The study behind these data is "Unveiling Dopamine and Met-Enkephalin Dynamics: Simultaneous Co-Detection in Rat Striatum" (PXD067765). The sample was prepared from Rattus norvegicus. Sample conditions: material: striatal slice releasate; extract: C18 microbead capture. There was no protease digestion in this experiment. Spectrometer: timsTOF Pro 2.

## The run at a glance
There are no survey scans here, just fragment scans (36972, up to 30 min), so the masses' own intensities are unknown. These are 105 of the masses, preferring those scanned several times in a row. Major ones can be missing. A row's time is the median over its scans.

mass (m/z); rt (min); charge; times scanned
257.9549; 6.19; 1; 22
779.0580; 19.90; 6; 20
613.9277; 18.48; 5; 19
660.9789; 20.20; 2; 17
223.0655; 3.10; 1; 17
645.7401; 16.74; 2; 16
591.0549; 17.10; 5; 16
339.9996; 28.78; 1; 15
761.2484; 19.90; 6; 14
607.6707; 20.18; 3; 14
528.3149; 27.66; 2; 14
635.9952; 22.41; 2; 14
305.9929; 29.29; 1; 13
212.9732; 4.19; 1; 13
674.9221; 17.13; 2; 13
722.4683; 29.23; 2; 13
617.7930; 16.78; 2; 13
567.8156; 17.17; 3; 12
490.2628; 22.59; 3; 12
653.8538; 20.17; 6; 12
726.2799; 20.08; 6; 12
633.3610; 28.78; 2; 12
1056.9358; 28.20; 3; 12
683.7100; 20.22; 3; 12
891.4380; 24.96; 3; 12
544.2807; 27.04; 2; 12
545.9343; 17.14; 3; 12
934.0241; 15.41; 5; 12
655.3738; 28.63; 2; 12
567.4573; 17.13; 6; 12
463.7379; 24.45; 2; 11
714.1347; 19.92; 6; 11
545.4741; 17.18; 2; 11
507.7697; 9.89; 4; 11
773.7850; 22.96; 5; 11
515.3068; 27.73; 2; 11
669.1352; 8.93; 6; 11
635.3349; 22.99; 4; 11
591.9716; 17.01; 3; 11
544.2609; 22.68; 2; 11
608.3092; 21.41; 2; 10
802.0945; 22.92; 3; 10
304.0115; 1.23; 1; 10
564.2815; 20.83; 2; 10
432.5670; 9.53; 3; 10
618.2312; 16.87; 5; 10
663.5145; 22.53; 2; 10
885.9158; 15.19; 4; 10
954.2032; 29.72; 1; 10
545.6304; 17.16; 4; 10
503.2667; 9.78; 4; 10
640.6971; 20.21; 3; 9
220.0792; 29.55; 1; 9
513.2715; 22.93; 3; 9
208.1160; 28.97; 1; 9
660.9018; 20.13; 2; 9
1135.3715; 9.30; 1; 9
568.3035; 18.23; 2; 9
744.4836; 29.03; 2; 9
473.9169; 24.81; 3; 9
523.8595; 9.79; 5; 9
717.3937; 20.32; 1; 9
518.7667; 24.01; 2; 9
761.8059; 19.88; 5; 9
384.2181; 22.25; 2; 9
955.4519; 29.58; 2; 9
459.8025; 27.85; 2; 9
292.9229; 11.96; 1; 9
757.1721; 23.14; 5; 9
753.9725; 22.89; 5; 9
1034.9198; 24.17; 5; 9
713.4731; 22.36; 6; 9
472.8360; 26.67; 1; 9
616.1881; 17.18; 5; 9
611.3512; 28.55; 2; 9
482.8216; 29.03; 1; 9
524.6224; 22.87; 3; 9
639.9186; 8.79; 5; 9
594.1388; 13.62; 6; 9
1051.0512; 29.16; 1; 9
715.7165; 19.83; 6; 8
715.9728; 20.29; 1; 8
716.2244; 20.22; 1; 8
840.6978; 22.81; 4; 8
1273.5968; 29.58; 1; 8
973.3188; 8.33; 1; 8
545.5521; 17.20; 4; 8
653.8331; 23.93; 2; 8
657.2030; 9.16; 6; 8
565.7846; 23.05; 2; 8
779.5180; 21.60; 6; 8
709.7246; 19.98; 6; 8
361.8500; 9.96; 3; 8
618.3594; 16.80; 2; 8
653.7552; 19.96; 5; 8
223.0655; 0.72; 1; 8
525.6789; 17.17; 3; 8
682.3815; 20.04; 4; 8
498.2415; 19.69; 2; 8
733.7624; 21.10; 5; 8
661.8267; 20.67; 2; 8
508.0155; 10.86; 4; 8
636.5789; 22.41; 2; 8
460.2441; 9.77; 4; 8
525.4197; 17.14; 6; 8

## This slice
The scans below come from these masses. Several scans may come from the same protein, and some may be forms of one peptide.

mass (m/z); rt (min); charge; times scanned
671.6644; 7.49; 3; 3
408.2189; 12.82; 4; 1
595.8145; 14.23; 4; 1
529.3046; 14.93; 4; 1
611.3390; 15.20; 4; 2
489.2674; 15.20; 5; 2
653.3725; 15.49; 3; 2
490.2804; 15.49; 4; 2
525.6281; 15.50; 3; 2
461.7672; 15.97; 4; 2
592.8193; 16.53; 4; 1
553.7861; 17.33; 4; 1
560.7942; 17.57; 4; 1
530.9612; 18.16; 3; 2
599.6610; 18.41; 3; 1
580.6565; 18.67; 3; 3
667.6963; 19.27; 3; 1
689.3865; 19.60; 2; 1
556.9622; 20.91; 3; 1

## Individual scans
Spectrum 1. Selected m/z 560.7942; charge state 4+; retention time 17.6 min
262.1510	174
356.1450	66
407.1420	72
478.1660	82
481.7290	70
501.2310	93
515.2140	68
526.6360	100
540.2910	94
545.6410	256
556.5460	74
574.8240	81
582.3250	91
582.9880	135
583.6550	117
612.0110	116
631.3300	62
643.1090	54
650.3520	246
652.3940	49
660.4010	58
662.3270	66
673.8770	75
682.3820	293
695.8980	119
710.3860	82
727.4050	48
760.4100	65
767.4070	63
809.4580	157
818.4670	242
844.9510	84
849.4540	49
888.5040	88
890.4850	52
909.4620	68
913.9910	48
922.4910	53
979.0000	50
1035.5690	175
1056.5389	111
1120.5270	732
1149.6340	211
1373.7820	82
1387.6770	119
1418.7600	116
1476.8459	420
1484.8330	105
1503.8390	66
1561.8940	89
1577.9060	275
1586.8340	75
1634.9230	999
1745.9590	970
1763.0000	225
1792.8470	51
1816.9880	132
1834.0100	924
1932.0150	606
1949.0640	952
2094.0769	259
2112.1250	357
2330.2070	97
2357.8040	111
Assignments: 262.15 y2 +SR; 760.41 y7; 888.50 y8 +K; 1035.57 y9 +F; 574.82 y10^2+ +I; 682.38 y12^2+ +SK; 1476.85 y13 +L; 1577.91 y14 +T; 526.64 y14^3+; 1634.92 y15 +G; 545.64 y15^3+; 1763.00 y16 +Q; 1834.01 y17 +A; 612.01 y17^3+; 1949.06 y18 +D; 650.35 y18^3+; 2112.13 y19 +Y; 1056.54 y19^2+; 407.14 b4; 673.88 y12-17^2+; 809.46 y15-17^2+; 1745.96 y16-17; 1816.99 y17-17; 1932.02 y18-17; 2094.08 y19-18; 556.55 parent-17^4+
Potential peptides:
#1 GAYDAQGTLSKIFKLGGRDSR [99%]

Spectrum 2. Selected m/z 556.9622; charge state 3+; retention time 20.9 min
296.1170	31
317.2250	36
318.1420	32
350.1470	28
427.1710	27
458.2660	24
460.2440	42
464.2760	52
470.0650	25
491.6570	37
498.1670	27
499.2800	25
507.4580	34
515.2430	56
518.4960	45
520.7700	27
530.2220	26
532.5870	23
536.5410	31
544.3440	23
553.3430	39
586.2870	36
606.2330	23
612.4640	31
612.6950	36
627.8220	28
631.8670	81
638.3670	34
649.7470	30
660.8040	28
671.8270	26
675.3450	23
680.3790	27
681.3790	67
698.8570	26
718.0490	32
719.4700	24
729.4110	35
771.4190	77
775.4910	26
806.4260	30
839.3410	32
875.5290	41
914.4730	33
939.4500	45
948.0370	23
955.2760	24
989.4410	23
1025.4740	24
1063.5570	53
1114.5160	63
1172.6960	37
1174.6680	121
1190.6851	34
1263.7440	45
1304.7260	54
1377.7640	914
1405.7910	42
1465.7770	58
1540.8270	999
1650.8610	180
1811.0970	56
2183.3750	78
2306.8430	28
Relative to scan 1, the neutral mass is about 571.28 Da lighter. Moved by the same mass: that scan's y8 to 317.23 (y3 here), y9 to 464.28 (y4 here), y18 to 1377.76 (y13 here), y19 to 1540.83 (y14 here).
Assignments: 317.23 y3 +KLG; 464.28 y4 +F; 631.87 y12^2+; 1377.76 y13 +D; 1540.83 y14 +Y; 806.43 y15^2+ +A; 606.23 b6; 775.49 y7-17; 1174.67 y11-17; 680.38 y13-18^2+
Potential peptides:
#1 GAYDAQGTLSKIFKLG [90%]

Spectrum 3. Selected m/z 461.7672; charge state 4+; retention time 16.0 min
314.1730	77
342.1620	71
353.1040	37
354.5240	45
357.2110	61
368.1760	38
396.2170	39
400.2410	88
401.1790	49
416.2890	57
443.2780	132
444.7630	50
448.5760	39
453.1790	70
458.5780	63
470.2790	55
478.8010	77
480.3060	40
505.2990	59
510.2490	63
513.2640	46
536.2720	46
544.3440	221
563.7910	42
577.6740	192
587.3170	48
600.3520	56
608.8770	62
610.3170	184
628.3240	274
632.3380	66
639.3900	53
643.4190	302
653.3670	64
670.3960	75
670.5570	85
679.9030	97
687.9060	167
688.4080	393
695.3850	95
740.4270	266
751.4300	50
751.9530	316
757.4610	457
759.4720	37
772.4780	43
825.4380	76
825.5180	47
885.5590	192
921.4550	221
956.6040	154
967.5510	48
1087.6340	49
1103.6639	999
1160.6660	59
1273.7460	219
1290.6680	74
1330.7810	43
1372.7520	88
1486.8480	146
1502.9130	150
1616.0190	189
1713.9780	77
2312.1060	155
Assignments: 416.29 y3 +KRL; 544.34 y4 +Q; 643.42 y5 +V; 757.46 y6 +N; 885.56 y7 +K; 443.28 y7^2+; 956.60 y8 +A; 478.80 y8^2+; 1103.66 y9 +F; 608.88 y10^2+ +I; 1273.75 y11 +G; 687.91 y12^2+ +T; 1502.91 y13 +K; 751.95 y13^2+; 1616.02 y14 +I; 577.67 y15^3+ +D; 342.16 b3 +(+42.01)-ADI; 628.32 b6 +KTG; 1087.63 b10; 740.43 y6-17; 470.28 y8-17^2+; 600.35 y10-17^2+; 1713.98 y15-17; 610.32 b6-18; 314.17 a3; 357.21 internal DIK
Potential peptides:
#1 (+42.01)-ADIKTGIFAKNVQKRL [99%]

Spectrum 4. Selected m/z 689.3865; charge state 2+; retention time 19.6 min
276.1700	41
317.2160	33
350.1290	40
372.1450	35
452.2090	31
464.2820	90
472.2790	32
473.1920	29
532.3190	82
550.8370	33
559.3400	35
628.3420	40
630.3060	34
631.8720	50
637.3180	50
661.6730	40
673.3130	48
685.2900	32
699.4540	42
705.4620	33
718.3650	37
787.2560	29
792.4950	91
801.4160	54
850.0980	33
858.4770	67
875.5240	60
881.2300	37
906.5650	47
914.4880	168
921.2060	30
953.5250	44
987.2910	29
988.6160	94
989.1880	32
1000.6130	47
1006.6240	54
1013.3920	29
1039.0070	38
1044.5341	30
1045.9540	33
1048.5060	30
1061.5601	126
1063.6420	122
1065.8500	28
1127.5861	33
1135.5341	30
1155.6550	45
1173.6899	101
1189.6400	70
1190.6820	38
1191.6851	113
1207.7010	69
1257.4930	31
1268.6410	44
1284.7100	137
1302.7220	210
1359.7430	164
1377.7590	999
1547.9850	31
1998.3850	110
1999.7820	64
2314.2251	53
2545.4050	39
Relative to scan 2, this peptide measures about 291.11 Da lighter. The peaks in common include scan 2's y3, y4 and y12^2+.
Assignments: 317.22 y3 +KLG; 464.28 y4 +F; 705.46 y6 +KI; 792.50 y7 +S; 1006.62 y9 +TL; 1063.64 y10 +G; 532.32 y10^2+; 1191.69 y11 +Q; 631.87 y12^2+ +A; 372.15 b4; 473.19 b5 +T; 673.31 b7 +LS; 801.42 b8 +K; 914.49 b9 +I; 1061.56 b10 +F; 1189.64 b11 +K; 1302.72 b12 +L; 988.62 y9-18; 1173.69 y11-18; 1044.53 b10-17; 1284.71 b12-18; 1377.76 parent
Potential peptides:
#1 DAQGTLSKIFKLG [99%]

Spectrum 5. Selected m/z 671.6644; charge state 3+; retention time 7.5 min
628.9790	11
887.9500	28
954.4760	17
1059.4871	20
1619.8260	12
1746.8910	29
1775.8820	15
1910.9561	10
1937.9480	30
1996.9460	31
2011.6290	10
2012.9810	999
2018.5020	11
Assignments: no assignments
Potential peptides: no confident match

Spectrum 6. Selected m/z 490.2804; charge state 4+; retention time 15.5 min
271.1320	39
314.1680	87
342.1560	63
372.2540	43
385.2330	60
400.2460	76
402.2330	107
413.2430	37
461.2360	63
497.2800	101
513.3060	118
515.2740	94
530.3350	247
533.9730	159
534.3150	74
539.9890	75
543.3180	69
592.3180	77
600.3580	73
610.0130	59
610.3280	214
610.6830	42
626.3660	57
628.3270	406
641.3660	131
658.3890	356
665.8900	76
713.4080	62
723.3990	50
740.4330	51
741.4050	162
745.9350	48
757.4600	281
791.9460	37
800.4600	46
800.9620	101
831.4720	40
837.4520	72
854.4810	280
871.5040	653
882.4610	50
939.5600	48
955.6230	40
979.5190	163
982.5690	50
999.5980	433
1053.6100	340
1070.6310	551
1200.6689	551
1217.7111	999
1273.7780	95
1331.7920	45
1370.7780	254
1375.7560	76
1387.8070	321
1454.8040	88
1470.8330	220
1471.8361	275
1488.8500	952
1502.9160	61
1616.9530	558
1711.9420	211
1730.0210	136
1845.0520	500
Against scan 3, the neutral mass is about 114.05 Da heavier. Recurring here: that scan's b3 and b6. Shifted by that mass: that scan's y3 to 530.34 (y4 here), y4 to 658.39 (y5 here), y5 to 757.46 (y6 here), y6 to 871.50 (y7 here), y7 to 999.60 (y8 here).
Assignments: 530.34 y4; 658.39 y5 +Q; 757.46 y6 +V; 871.50 y7 +N; 999.60 y8 +K; 1070.63 y9 +A; 1217.71 y10 +F; 665.89 y11^2+ +I; 1387.81 y12 +G; 1488.85 y13 +T; 1616.95 y14 +K; 1730.02 y15 +I; 1845.05 y16 +D; 342.16 b3 +(+42.01)-ADI; 628.33 b6 +KTG; 741.41 b7 +I; 513.31 y4-17; 641.37 y5-17; 740.43 y6-17; 854.48 y7-17; 982.57 y8-17; 1053.61 y9-17; 1200.67 y10-17; 1370.78 y12-17; 1470.83 y13-18; 1471.84 y13-17; 800.46 y14-17^2+; 723.40 b7-18; 592.32 b11-18^2+; 314.17 a3; 713.41 a7; 400.25 internal IKTG; 413.24 internal AKNV
Potential peptides:
#1 (+42.01)-ADIKTGIFAKNVQKRLN [98%]

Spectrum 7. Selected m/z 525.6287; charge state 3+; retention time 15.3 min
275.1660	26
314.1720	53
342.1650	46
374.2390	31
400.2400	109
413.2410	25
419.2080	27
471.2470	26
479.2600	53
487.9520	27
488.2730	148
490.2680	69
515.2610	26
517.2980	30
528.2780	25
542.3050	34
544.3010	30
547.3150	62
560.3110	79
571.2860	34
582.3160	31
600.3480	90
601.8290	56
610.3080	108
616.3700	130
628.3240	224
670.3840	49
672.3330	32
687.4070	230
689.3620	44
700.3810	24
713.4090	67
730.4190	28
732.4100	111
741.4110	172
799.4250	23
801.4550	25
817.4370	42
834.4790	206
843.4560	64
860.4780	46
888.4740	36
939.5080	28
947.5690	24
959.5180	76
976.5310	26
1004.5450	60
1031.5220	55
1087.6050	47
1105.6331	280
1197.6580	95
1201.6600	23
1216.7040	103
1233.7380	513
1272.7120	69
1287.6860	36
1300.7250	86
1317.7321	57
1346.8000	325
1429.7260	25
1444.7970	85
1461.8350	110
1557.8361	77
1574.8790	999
Against scan 3, this peptide measures about 269.18 Da lighter. Shared peaks include scan 3's b3 and b6. Moved by the same mass: scan 3's y4 to 275.17 (y2 here), y5 to 374.24 (y3 here), y6 to 488.27 (y4 here), y7 to 616.37 (y5 here), y9 to 834.48 (y7 here).
Assignments: 275.17 y2 +QK; 374.24 y3 +V; 488.27 y4 +N; 616.37 y5 +K; 687.41 y6 +A; 834.48 y7 +F; 947.57 y8 +I; 1105.63 y10 +TG; 1233.74 y11 +K; 1346.80 y12 +I; 1461.84 y13 +D; 487.95 y13^3+; 342.17 b3 +(+42.01)-ADI; 628.32 b6 +KTG; 741.41 b7 +I; 888.47 b8 +F; 959.52 b9 +A; 1087.61 b10 +K; 544.30 b10^2+; 1201.66 b11 +N; 1300.73 b12 +V; 471.25 y4-17; 670.38 y6-17; 817.44 y7-17; 1216.70 y11-17; 1444.80 y13-17; 610.31 b6-18; 314.17 a3; 713.41 a7; 860.48 a8; 1272.71 a12; 1574.88 parent
Potential peptides:
#1 (+42.01)-ADIKTGIFAKNVQK [99%]

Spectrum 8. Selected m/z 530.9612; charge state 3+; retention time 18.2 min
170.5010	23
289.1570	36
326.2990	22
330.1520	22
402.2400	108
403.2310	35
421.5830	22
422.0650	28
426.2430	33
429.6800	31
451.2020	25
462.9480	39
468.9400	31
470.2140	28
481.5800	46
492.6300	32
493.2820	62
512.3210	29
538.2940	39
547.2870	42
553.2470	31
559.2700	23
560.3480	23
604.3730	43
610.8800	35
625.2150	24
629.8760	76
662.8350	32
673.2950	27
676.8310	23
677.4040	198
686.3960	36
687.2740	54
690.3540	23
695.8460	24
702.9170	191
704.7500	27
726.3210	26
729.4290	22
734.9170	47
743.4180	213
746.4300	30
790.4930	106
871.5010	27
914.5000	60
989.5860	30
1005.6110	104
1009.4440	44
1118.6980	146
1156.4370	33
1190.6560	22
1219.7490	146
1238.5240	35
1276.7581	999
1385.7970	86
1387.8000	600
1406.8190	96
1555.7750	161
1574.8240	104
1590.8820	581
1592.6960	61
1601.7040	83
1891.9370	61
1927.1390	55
Against scan 4, this peptide measures about 213.10 Da heavier. The peaks in common include scan 4's b9. Shifted by that mass: scan 4's y7 to 1005.61 (y9 here), y9 to 1219.75 (y11 here), y10 to 1276.76 (y12 here).
Assignments: 289.16 y3 +GGR; 402.24 y4 +L; 677.40 y6 +FK; 790.49 y7 +I; 1005.61 y9 +SK; 1118.70 y10 +L; 1219.75 y11 +T; 1276.76 y12 +G; 702.92 y13^2+ +Q; 468.94 y13^3+; 492.63 y14^3+ +A; 673.30 b7; 914.50 b9 +KI; 629.88 y12-18^2+; 1387.80 y13-17; 729.43 y14-18^2+; 1590.88 parent
Potential peptides:
#1 DAQGTLSKIFKLGGR [99%]

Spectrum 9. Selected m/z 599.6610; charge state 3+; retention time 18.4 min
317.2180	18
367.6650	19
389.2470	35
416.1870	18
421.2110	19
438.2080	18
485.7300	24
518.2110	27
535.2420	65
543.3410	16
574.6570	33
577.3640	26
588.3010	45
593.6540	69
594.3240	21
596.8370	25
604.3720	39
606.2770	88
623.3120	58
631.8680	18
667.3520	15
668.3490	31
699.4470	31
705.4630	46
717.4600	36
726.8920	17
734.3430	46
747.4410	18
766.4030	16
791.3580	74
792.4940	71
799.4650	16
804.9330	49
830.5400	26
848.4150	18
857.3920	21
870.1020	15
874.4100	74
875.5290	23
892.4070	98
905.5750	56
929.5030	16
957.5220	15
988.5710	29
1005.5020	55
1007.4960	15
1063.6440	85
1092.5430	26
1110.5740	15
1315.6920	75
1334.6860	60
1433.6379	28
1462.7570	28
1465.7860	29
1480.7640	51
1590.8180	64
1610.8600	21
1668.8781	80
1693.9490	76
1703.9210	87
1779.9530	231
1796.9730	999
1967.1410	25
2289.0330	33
Against scan 2, this peptide measures about 128.10 Da heavier. Shared peaks include that scan's y3 and y12^2+. Shifted by that mass: scan 2's b6 to 734.34 (b7 here).
Assignments: 317.22 y3 +KLG; 577.36 y5 +IF; 705.46 y6 +K; 792.49 y7 +S; 905.58 y8 +L; 1063.64 y10 +GT; 631.87 y12^2+ +AQ; 1668.88 y16; 535.24 b5; 606.28 b6 +A; 734.34 b7 +Q; 367.67 b7^2+; 791.36 b8 +G; 892.41 b9 +T; 1005.50 b10 +L; 1092.54 b11 +S; 667.35 b13^2+ +KI; 1480.76 b14 +F; 804.93 b15^2+ +K; 518.21 b5-17; 874.41 b9-18; 1315.69 b13-18; 1462.76 b14-18; 1590.82 b15-18; 1703.92 b16-18; 593.65 parent-18^3+; 1796.97 parent; 389.25 internal KIF
Potential peptides:
#1 KGAYDAQGTLSKIFKLG [99%]

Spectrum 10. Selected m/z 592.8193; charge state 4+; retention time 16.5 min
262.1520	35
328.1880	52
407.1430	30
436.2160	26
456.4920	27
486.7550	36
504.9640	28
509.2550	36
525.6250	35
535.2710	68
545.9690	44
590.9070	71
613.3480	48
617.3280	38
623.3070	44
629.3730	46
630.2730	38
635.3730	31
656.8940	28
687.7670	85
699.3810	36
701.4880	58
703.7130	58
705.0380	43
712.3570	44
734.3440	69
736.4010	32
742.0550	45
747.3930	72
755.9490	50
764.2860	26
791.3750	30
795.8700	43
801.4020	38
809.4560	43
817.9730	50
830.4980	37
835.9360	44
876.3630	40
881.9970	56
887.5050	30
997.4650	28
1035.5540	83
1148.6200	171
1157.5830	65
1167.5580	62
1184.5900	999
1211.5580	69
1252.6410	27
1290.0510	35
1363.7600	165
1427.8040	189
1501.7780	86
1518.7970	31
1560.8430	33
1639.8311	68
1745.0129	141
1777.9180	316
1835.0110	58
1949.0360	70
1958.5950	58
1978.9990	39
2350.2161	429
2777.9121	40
Relative to scan 1, this peptide measures about 128.10 Da heavier. Shared peaks include that scan's y2, y9 and y18.
Assignments: 262.15 y2 +SR; 1035.55 y9; 1148.62 y10 +I; 1363.76 y12 +SK; 817.97 y15^2+ +GTL; 882.00 y16^2+ +Q; 1949.04 y18 +DA; 747.39 y21^3+ +GAY; 535.27 b5; 734.34 b7 +AQ; 791.38 b8 +G; 630.27 y6-17; 1560.84 y14-17; 809.46 y15-17^2+; 1745.01 y16-18
Potential peptides:
#1 KGAYDAQGTLSKIFKLGGRDSR [90%]

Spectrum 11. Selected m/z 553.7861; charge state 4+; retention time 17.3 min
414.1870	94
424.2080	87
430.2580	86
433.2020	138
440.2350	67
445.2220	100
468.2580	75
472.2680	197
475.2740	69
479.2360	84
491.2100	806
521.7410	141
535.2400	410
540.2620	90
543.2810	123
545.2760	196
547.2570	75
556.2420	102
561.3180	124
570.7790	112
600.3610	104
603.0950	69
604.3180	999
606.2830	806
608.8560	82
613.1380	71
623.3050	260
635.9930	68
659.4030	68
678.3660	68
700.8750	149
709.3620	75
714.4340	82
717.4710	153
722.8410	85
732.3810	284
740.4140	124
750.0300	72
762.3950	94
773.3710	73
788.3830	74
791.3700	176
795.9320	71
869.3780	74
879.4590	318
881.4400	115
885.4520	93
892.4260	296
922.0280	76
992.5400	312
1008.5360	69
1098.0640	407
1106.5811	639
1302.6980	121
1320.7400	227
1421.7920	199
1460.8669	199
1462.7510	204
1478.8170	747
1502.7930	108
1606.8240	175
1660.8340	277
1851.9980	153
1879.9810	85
Relative to scan 9, this peptide measures about 415.15 Da heavier. Recurring here: scan 9's b5, b6, b8 and b9. Moved by the same mass: that scan's y3 to 732.38 (y7 here), y5 to 992.54 (y9 here), y8 to 1320.74 (y12 here), y10 to 1478.82 (y14 here).
Assignments: 491.21 y5; 604.32 y6 +L; 732.38 y7 +K; 879.46 y8 +F; 440.24 y8^2+; 992.54 y9 +I; 1320.74 y12 +LSK; 1421.79 y13 +T; 1478.82 y14 +G; 1606.82 y15 +Q; 535.24 b5; 606.28 b6 +A; 791.37 b8 +QG; 892.43 b9 +T; 445.22 b13^3+; 1302.70 y12-18; 1460.87 y14-18; 1660.83 y16-17; 773.37 b8-18; 1462.75 b14-18; 795.93 b15-18^2+; 881.44 b17-17^2+; 1106.58 parent^2+; 430.26 internal TLSK
Potential peptides:
#1 KGAYDAQGTLSKIFKLGGRDS [99%]

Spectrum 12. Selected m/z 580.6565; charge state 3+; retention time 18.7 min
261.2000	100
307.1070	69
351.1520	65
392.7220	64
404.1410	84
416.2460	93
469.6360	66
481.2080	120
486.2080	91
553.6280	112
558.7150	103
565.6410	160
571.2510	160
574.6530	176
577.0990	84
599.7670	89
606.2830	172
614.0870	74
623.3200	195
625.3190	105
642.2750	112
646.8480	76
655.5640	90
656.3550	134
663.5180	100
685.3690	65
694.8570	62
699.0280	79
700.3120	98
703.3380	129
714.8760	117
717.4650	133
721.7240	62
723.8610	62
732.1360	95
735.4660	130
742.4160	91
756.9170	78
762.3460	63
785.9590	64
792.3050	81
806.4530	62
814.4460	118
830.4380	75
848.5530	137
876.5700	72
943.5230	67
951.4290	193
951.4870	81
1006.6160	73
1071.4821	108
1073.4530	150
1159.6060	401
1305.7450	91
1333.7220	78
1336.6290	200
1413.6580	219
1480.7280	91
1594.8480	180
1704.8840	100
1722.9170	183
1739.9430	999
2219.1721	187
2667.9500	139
Against scan 9, this peptide measures about 57.01 Da lighter. Recurring here: that scan's b6. Moved by the same mass: scan 9's y7 to 735.47 (y6 here), y8 to 848.55 (y7 here), y10 to 1006.62 (y9 here).
Assignments: 735.47 y6; 848.55 y7 +L; 1006.62 y9 +GT; 742.42 y13^2+; 806.45 y15^2+ +GA; 606.28 b6; 1333.72 b13; 1480.73 b14 +F; 717.47 y6-18; 1594.85 y15-17; 574.65 parent-18^3+; 1739.94 parent
Potential peptides:
#1 KGAYDAQGTLSKIFKL [99%]

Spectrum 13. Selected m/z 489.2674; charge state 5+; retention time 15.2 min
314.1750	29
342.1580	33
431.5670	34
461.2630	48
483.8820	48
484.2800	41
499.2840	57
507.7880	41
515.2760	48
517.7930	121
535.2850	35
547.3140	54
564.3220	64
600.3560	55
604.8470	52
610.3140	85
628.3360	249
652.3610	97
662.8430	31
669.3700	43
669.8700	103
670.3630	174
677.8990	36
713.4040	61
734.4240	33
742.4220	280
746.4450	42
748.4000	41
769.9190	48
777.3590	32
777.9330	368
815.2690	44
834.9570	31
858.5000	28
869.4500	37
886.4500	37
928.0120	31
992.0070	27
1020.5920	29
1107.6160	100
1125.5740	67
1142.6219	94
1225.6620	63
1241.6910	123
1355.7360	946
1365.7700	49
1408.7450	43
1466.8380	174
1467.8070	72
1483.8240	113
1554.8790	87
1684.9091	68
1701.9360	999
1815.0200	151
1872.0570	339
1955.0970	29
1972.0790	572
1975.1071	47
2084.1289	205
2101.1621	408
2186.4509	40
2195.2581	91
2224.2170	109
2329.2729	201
Compared with scan 6, this peptide measures about 484.21 Da heavier. Shared peaks include scan 6's b3 and b6. Shifted by that mass: scan 6's y5 to 1142.62 (y9 here), y6 to 1241.69 (y10 here), y7 to 1355.74 (y11 here), y8 to 1483.82 (y12 here), y10 to 1701.94 (y14 here).
Assignments: 886.45 y7; 507.79 y8^2+ +K; 1142.62 y9 +Q; 1241.69 y10 +V; 1355.74 y11 +N; 1483.82 y12 +K; 742.42 y12^2+; 1554.88 y13 +A; 777.93 y13^2+; 1701.94 y14 +F; 1815.02 y15 +I; 1872.06 y16 +G; 2101.16 y18 +KT; 1107.62 y19^2+ +I; 2329.27 y20 +D; 342.16 b3 +(+42.01)-ADI; 628.34 b6 +KTG; 869.45 y7-17; 499.28 y8-17^2+; 1125.57 y9-17; 669.37 y11-18^2+; 669.87 y11-17^2+; 1466.84 y12-17; 1684.91 y14-17; 928.01 y16-17^2+; 1955.10 y17-18; 2084.13 y18-17; 610.31 b6-18; 535.29 b10-18^2+; 769.92 b14-18^2+; 314.18 a3
Potential peptides:
#1 (+42.01)-ADIKTGIFAKNVQKRLNRAQE [99%]

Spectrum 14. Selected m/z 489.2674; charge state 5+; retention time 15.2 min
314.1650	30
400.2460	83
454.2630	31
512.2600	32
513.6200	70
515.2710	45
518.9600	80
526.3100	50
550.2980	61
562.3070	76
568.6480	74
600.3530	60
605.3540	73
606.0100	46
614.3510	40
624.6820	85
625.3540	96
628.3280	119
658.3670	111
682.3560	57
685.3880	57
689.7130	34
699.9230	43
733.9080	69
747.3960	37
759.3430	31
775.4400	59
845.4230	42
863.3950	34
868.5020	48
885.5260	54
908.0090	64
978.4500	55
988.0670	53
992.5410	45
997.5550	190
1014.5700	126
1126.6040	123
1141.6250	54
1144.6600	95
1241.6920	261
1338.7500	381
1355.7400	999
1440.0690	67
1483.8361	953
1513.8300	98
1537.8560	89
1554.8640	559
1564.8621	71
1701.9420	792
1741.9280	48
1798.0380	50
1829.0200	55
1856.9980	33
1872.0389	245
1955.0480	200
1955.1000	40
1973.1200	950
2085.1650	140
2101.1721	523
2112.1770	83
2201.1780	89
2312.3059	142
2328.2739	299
The same precursor as scan 13 and at about the same time. Recurring here: scan 13's b6, y10, y11, y12, y13, y14, y16 and y18.
Assignments: 1014.57 y8; 1241.69 y10 +VQ; 1355.74 y11 +N; 1483.84 y12 +K; 1554.86 y13 +A; 518.96 y13^3+; 1701.94 y14 +F; 908.01 y15^2+ +I; 1872.04 y16 +G; 624.68 y16^3+; 658.37 y17^3+ +T; 2101.17 y18 +K; 628.33 b6; 997.56 y8-17; 733.91 y12-17^2+; 1537.86 y13-17; 1955.10 y17-18; 314.17 a3; 400.25 internal IKTG
Potential peptides:
#1 (+42.01)-ADIKTGIFAKNVQKRLNRAQE [99%]

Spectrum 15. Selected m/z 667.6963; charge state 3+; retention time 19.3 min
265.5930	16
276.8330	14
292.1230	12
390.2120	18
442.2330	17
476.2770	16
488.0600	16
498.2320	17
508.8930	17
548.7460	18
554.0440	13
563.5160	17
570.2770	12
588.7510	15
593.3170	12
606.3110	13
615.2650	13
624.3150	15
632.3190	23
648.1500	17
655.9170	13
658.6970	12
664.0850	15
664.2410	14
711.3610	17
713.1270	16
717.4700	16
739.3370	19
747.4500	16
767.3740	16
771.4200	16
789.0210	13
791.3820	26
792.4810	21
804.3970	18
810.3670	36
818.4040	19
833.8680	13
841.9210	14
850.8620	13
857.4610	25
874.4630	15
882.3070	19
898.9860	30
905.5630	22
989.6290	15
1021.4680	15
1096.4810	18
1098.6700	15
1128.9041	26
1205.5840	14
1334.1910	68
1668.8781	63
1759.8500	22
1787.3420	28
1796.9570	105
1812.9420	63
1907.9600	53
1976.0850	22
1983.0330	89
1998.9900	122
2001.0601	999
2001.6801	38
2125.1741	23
Relative to scan 9, the neutral mass is about 204.11 Da heavier. The peaks in common include that scan's y7, y8 and y16. Moved by the same mass: that scan's b5 to 739.34 (b7 here), b6 to 810.37 (b8 here).
Assignments: 792.48 y7; 905.56 y8 +L; 1668.88 y16; 1796.96 y17 +K; 898.99 y17^2+; 390.21 b4; 624.32 b6 +AY; 739.34 b7 +D; 810.37 b8 +A; 498.23 b10^2+ +QG; 1096.48 b11 +T; 548.75 b11^2+; 1812.94 b17; 989.63 y9-17; 606.31 b6-18; 1907.96 b18-18; 2001.06 parent
Potential peptides:
#1 GFKGAYDAQGTLSKIFKLG [99%]

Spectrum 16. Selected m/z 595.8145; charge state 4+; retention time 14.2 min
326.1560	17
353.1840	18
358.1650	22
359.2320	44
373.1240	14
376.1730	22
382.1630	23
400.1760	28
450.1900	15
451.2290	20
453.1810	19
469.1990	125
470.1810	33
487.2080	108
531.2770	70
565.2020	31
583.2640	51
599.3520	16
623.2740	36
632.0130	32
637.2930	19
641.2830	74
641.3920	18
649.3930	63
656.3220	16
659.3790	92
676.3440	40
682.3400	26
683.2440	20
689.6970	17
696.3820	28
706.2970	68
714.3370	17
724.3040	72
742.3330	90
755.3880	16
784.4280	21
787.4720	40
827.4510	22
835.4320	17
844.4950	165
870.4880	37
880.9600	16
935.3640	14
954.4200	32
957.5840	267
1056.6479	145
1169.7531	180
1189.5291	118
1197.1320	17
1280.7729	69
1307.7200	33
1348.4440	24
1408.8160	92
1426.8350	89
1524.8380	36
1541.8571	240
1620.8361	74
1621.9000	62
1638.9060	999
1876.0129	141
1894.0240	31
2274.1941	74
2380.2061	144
Assignments: 359.23 y3 +IAR; 531.28 y5 +GD; 659.38 y6 +K; 787.47 y7 +K; 844.50 y8 +G; 957.58 y9 +L; 1056.65 y10 +V; 649.39 y12^2+ +QL; 1426.84 y13 +E; 1541.86 y14 +D; 1638.91 y15 +P; 870.49 y16^2+ +T; 1894.02 y18 +PG; 632.01 y18^3+; 487.21 b5; 641.28 b7 +PG; 742.33 b8 +T; 954.42 b10 +PD; 1280.77 y12-17; 1408.82 y13-18; 1524.84 y14-17; 1621.90 y15-17; 1876.01 y18-18; 469.20 b5-18; 470.18 b5-17; 623.27 b7-18; 714.34 a8; 2380.21 parent; 353.18 internal PGTP; 400.18 internal PSSQ; 583.26 internal PDEQL; 682.34 internal PDEQLV
Potential peptides:
#1 SPSSQPGTPDEQLVLGKKGDIAR [98%]

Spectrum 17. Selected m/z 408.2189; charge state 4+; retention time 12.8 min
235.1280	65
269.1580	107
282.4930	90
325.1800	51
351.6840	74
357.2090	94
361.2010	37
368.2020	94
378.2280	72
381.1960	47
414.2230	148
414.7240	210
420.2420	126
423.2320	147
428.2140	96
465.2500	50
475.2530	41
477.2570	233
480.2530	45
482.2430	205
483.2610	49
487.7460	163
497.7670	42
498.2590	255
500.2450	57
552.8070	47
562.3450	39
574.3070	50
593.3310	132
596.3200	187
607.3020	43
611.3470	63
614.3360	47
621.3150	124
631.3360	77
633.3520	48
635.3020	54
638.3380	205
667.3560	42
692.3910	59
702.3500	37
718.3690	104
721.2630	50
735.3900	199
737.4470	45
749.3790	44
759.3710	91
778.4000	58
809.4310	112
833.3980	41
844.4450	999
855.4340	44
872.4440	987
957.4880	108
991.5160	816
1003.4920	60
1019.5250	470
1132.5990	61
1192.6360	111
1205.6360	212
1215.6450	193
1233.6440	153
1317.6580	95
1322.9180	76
Assignments: 269.16 y2 +LH; 498.26 y4 +TQ; 611.35 y5 +L; 1205.64 y10; 368.20 b4; 482.24 b6 +GG; 638.34 b7 +R; 735.39 b8 +P; 872.44 b9 +H; 1019.53 b10 +F; 1132.60 b11 +L; 1233.64 b12 +T; 480.25 y4-18; 593.33 y5-18; 487.75 y8-18^2+; 778.40 y14-17^2+; 621.32 b7-17; 718.37 b8-17; 855.43 b9-17; 428.21 b9-17^2+; 1215.65 b12-18; 844.45 a9; 991.52 a10; 465.25 internal PGGRP; 596.32 internal PHFLT
Potential peptides:
#1 GRGPGGRPHFLTQLH [99%]

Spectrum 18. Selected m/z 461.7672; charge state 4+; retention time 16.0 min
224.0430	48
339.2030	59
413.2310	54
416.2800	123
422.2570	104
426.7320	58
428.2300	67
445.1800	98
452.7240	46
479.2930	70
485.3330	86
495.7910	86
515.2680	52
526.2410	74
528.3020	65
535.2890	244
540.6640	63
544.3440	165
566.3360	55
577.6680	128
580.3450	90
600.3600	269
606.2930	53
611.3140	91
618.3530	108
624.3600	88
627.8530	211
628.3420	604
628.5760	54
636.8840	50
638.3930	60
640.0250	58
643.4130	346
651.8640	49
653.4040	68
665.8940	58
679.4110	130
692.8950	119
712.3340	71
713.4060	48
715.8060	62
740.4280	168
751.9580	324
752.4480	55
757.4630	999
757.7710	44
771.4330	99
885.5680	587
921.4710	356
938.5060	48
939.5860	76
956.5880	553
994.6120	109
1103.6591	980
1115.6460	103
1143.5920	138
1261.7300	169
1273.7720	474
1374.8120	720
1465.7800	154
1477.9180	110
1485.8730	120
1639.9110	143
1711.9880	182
The same precursor as scan 3 and at about the same time. The peaks in common include scan 3's y5, y6, y7, y8, y9, y11, y13^2+ and y15^3+.
Assignments: 416.28 y3 +KRL; 544.34 y4 +Q; 643.41 y5 +V; 757.46 y6 +N; 885.57 y7 +K; 956.59 y8 +A; 1103.66 y9 +F; 1273.77 y11 +GI; 1374.81 y12 +T; 751.96 y13^2+ +K; 577.67 y15^3+ +DI; 628.34 b6; 740.43 y6-17; 939.59 y8-17; 600.36 y10-17^2+; 679.41 y12-17^2+; 1485.87 y13-17; 611.31 b6-17; 535.29 b10-18^2+; 752.45 y13^2+ iso1
Potential peptides:
#1 (+42.01)-ADIKTGIFAKNVQKRL [99%]

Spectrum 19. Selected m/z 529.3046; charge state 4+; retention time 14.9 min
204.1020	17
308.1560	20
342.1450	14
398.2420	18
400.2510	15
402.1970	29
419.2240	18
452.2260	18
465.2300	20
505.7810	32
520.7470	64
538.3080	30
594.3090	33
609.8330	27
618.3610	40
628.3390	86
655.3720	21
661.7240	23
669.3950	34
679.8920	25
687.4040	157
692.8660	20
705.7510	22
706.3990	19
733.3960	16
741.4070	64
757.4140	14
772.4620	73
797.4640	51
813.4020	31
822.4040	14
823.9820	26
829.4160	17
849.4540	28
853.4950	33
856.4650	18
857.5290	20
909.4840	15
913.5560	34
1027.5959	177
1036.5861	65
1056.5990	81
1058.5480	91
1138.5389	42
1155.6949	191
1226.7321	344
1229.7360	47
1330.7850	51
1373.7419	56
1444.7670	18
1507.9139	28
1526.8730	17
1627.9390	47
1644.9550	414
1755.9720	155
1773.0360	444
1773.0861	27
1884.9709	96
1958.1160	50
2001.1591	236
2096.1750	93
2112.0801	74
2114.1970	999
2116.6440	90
Against scan 6, the neutral mass is about 156.10 Da heavier. Recurring here: that scan's b7. Moved by the same mass: scan 6's y6 to 913.56 (y7 here), y7 to 1027.60 (y8 here), y8 to 1155.69 (y9 here), y9 to 1226.73 (y10 here), y13 to 1644.96 (y14 here).
Assignments: 913.56 y7; 1027.60 y8 +N; 1155.69 y9 +K; 1226.73 y10 +A; 687.40 y11^2+ +F; 772.46 y13^2+ +GI; 1644.96 y14 +T; 1773.04 y15 +K; 2001.16 y17 +DI; 741.41 b7; 669.40 y5-17; 797.46 y6-17; 505.78 y8-17^2+; 1526.87 y13-17; 1627.94 y14-17; 2114.20 parent; 400.25 internal IKTG; 419.22 internal TGIF
Potential peptides:
#1 (+42.01)-ADIKTGIFAKNVQKRLNR [99%]

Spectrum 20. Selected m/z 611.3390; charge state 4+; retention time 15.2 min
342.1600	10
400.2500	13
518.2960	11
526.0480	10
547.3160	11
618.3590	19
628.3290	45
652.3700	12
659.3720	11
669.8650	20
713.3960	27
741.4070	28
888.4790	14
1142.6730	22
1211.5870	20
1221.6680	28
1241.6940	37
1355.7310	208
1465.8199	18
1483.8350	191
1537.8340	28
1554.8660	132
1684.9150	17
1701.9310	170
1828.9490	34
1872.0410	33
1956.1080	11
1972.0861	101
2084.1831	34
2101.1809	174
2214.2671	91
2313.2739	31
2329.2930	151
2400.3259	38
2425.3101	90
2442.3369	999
Same neutral mass as scan 13, at another charge and at about the same time. Shared peaks include scan 13's y10, y11, y12, y13, y14, y16, y18 and y20.
Assignments: 1241.69 y10; 1355.73 y11 +N; 1483.84 y12 +K; 1554.87 y13 +A; 1701.93 y14 +F; 1872.04 y16 +GI; 2101.18 y18 +KT; 526.05 y18^4+; 2214.27 y19 +I; 2329.29 y20 +D; 342.16 b3 +(+42.01)-ADI; 628.33 b6 +KTG; 741.41 b7 +I; 888.48 b8 +F; 669.87 y11-17^2+; 1465.82 y12-18; 1537.83 y13-17; 1684.92 y14-17; 2084.18 y18-17; 1221.67 parent^2+; 2442.34 parent; 400.25 internal IKTG
Potential peptides:
#1 (+42.01)-ADIKTGIFAKNVQKRLNRAQE [99%]

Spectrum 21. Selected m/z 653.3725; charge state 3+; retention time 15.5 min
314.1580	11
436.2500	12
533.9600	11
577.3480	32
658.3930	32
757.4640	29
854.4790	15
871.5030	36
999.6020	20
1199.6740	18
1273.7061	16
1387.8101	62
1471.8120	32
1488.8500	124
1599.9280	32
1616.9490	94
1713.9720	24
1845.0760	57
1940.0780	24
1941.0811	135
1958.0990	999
Same neutral mass as scan 6, in a different charge state and at about the same time. Shared peaks include that scan's y5, y6, y7, y8, y12, y13, y14 and y16.
Assignments: 658.39 y5; 757.46 y6 +V; 871.50 y7 +N; 436.25 y7^2+; 999.60 y8 +K; 1387.81 y12; 1488.85 y13 +T; 1616.95 y14 +K; 577.35 y15^3+ +I; 1845.08 y16 +D; 854.48 y7-17; 1471.81 y13-17; 1599.93 y14-17; 1958.10 parent
Potential peptides:
#1 (+42.01)-ADIKTGIFAKNVQKRLN [99%]

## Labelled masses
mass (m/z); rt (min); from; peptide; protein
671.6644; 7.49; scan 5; unlabelled; -
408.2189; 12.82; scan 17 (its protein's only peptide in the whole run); GRGPGGRPHFLTQLH; Prkcg (rests on one peptide)
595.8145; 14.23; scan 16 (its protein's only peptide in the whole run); SPSSQPGTPDEQLVLGKKGDIAR; Ermn (rests on one peptide)
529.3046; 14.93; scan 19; (+42.01)-ADIKTGIFAKNVQKRLNR; Amph
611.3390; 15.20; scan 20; (+42.01)-ADIKTGIFAKNVQKRLNRAQE; Amph
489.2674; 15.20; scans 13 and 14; (+42.01)-ADIKTGIFAKNVQKRLNRAQE; Amph
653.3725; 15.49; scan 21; (+42.01)-ADIKTGIFAKNVQKRLN; Amph
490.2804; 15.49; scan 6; (+42.01)-ADIKTGIFAKNVQKRLN; Amph
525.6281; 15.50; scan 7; (+42.01)-ADIKTGIFAKNVQK; Amph
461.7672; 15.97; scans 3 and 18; (+42.01)-ADIKTGIFAKNVQKRL; Amph
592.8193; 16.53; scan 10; KGAYDAQGTLSKIFKLGGRDSR; Mbp
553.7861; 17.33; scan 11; KGAYDAQGTLSKIFKLGGRDS; Mbp
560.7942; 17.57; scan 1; GAYDAQGTLSKIFKLGGRDSR; Mbp
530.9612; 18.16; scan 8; DAQGTLSKIFKLGGR; Mbp
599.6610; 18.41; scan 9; KGAYDAQGTLSKIFKLG; Mbp
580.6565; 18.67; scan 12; KGAYDAQGTLSKIFKL; Mbp
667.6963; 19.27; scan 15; GFKGAYDAQGTLSKIFKLG; Mbp
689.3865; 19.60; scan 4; DAQGTLSKIFKLG; Mbp
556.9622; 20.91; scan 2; GAYDAQGTLSKIFKLG; Mbp

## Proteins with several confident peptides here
- Scans 1, 2, 4, 8, 9, 10, 11, 12 and 15: 9 peptides of Myelin basic protein (Mbp, P02688). These scans cover residues 164-187 of its 195 residues.
- Scans 3, 6, 7, 13, 14, 18, 19, 20 and 21: 5 peptides of Amphiphysin (Amph, O08838). These scans cover residues 2-22 of its 683 residues.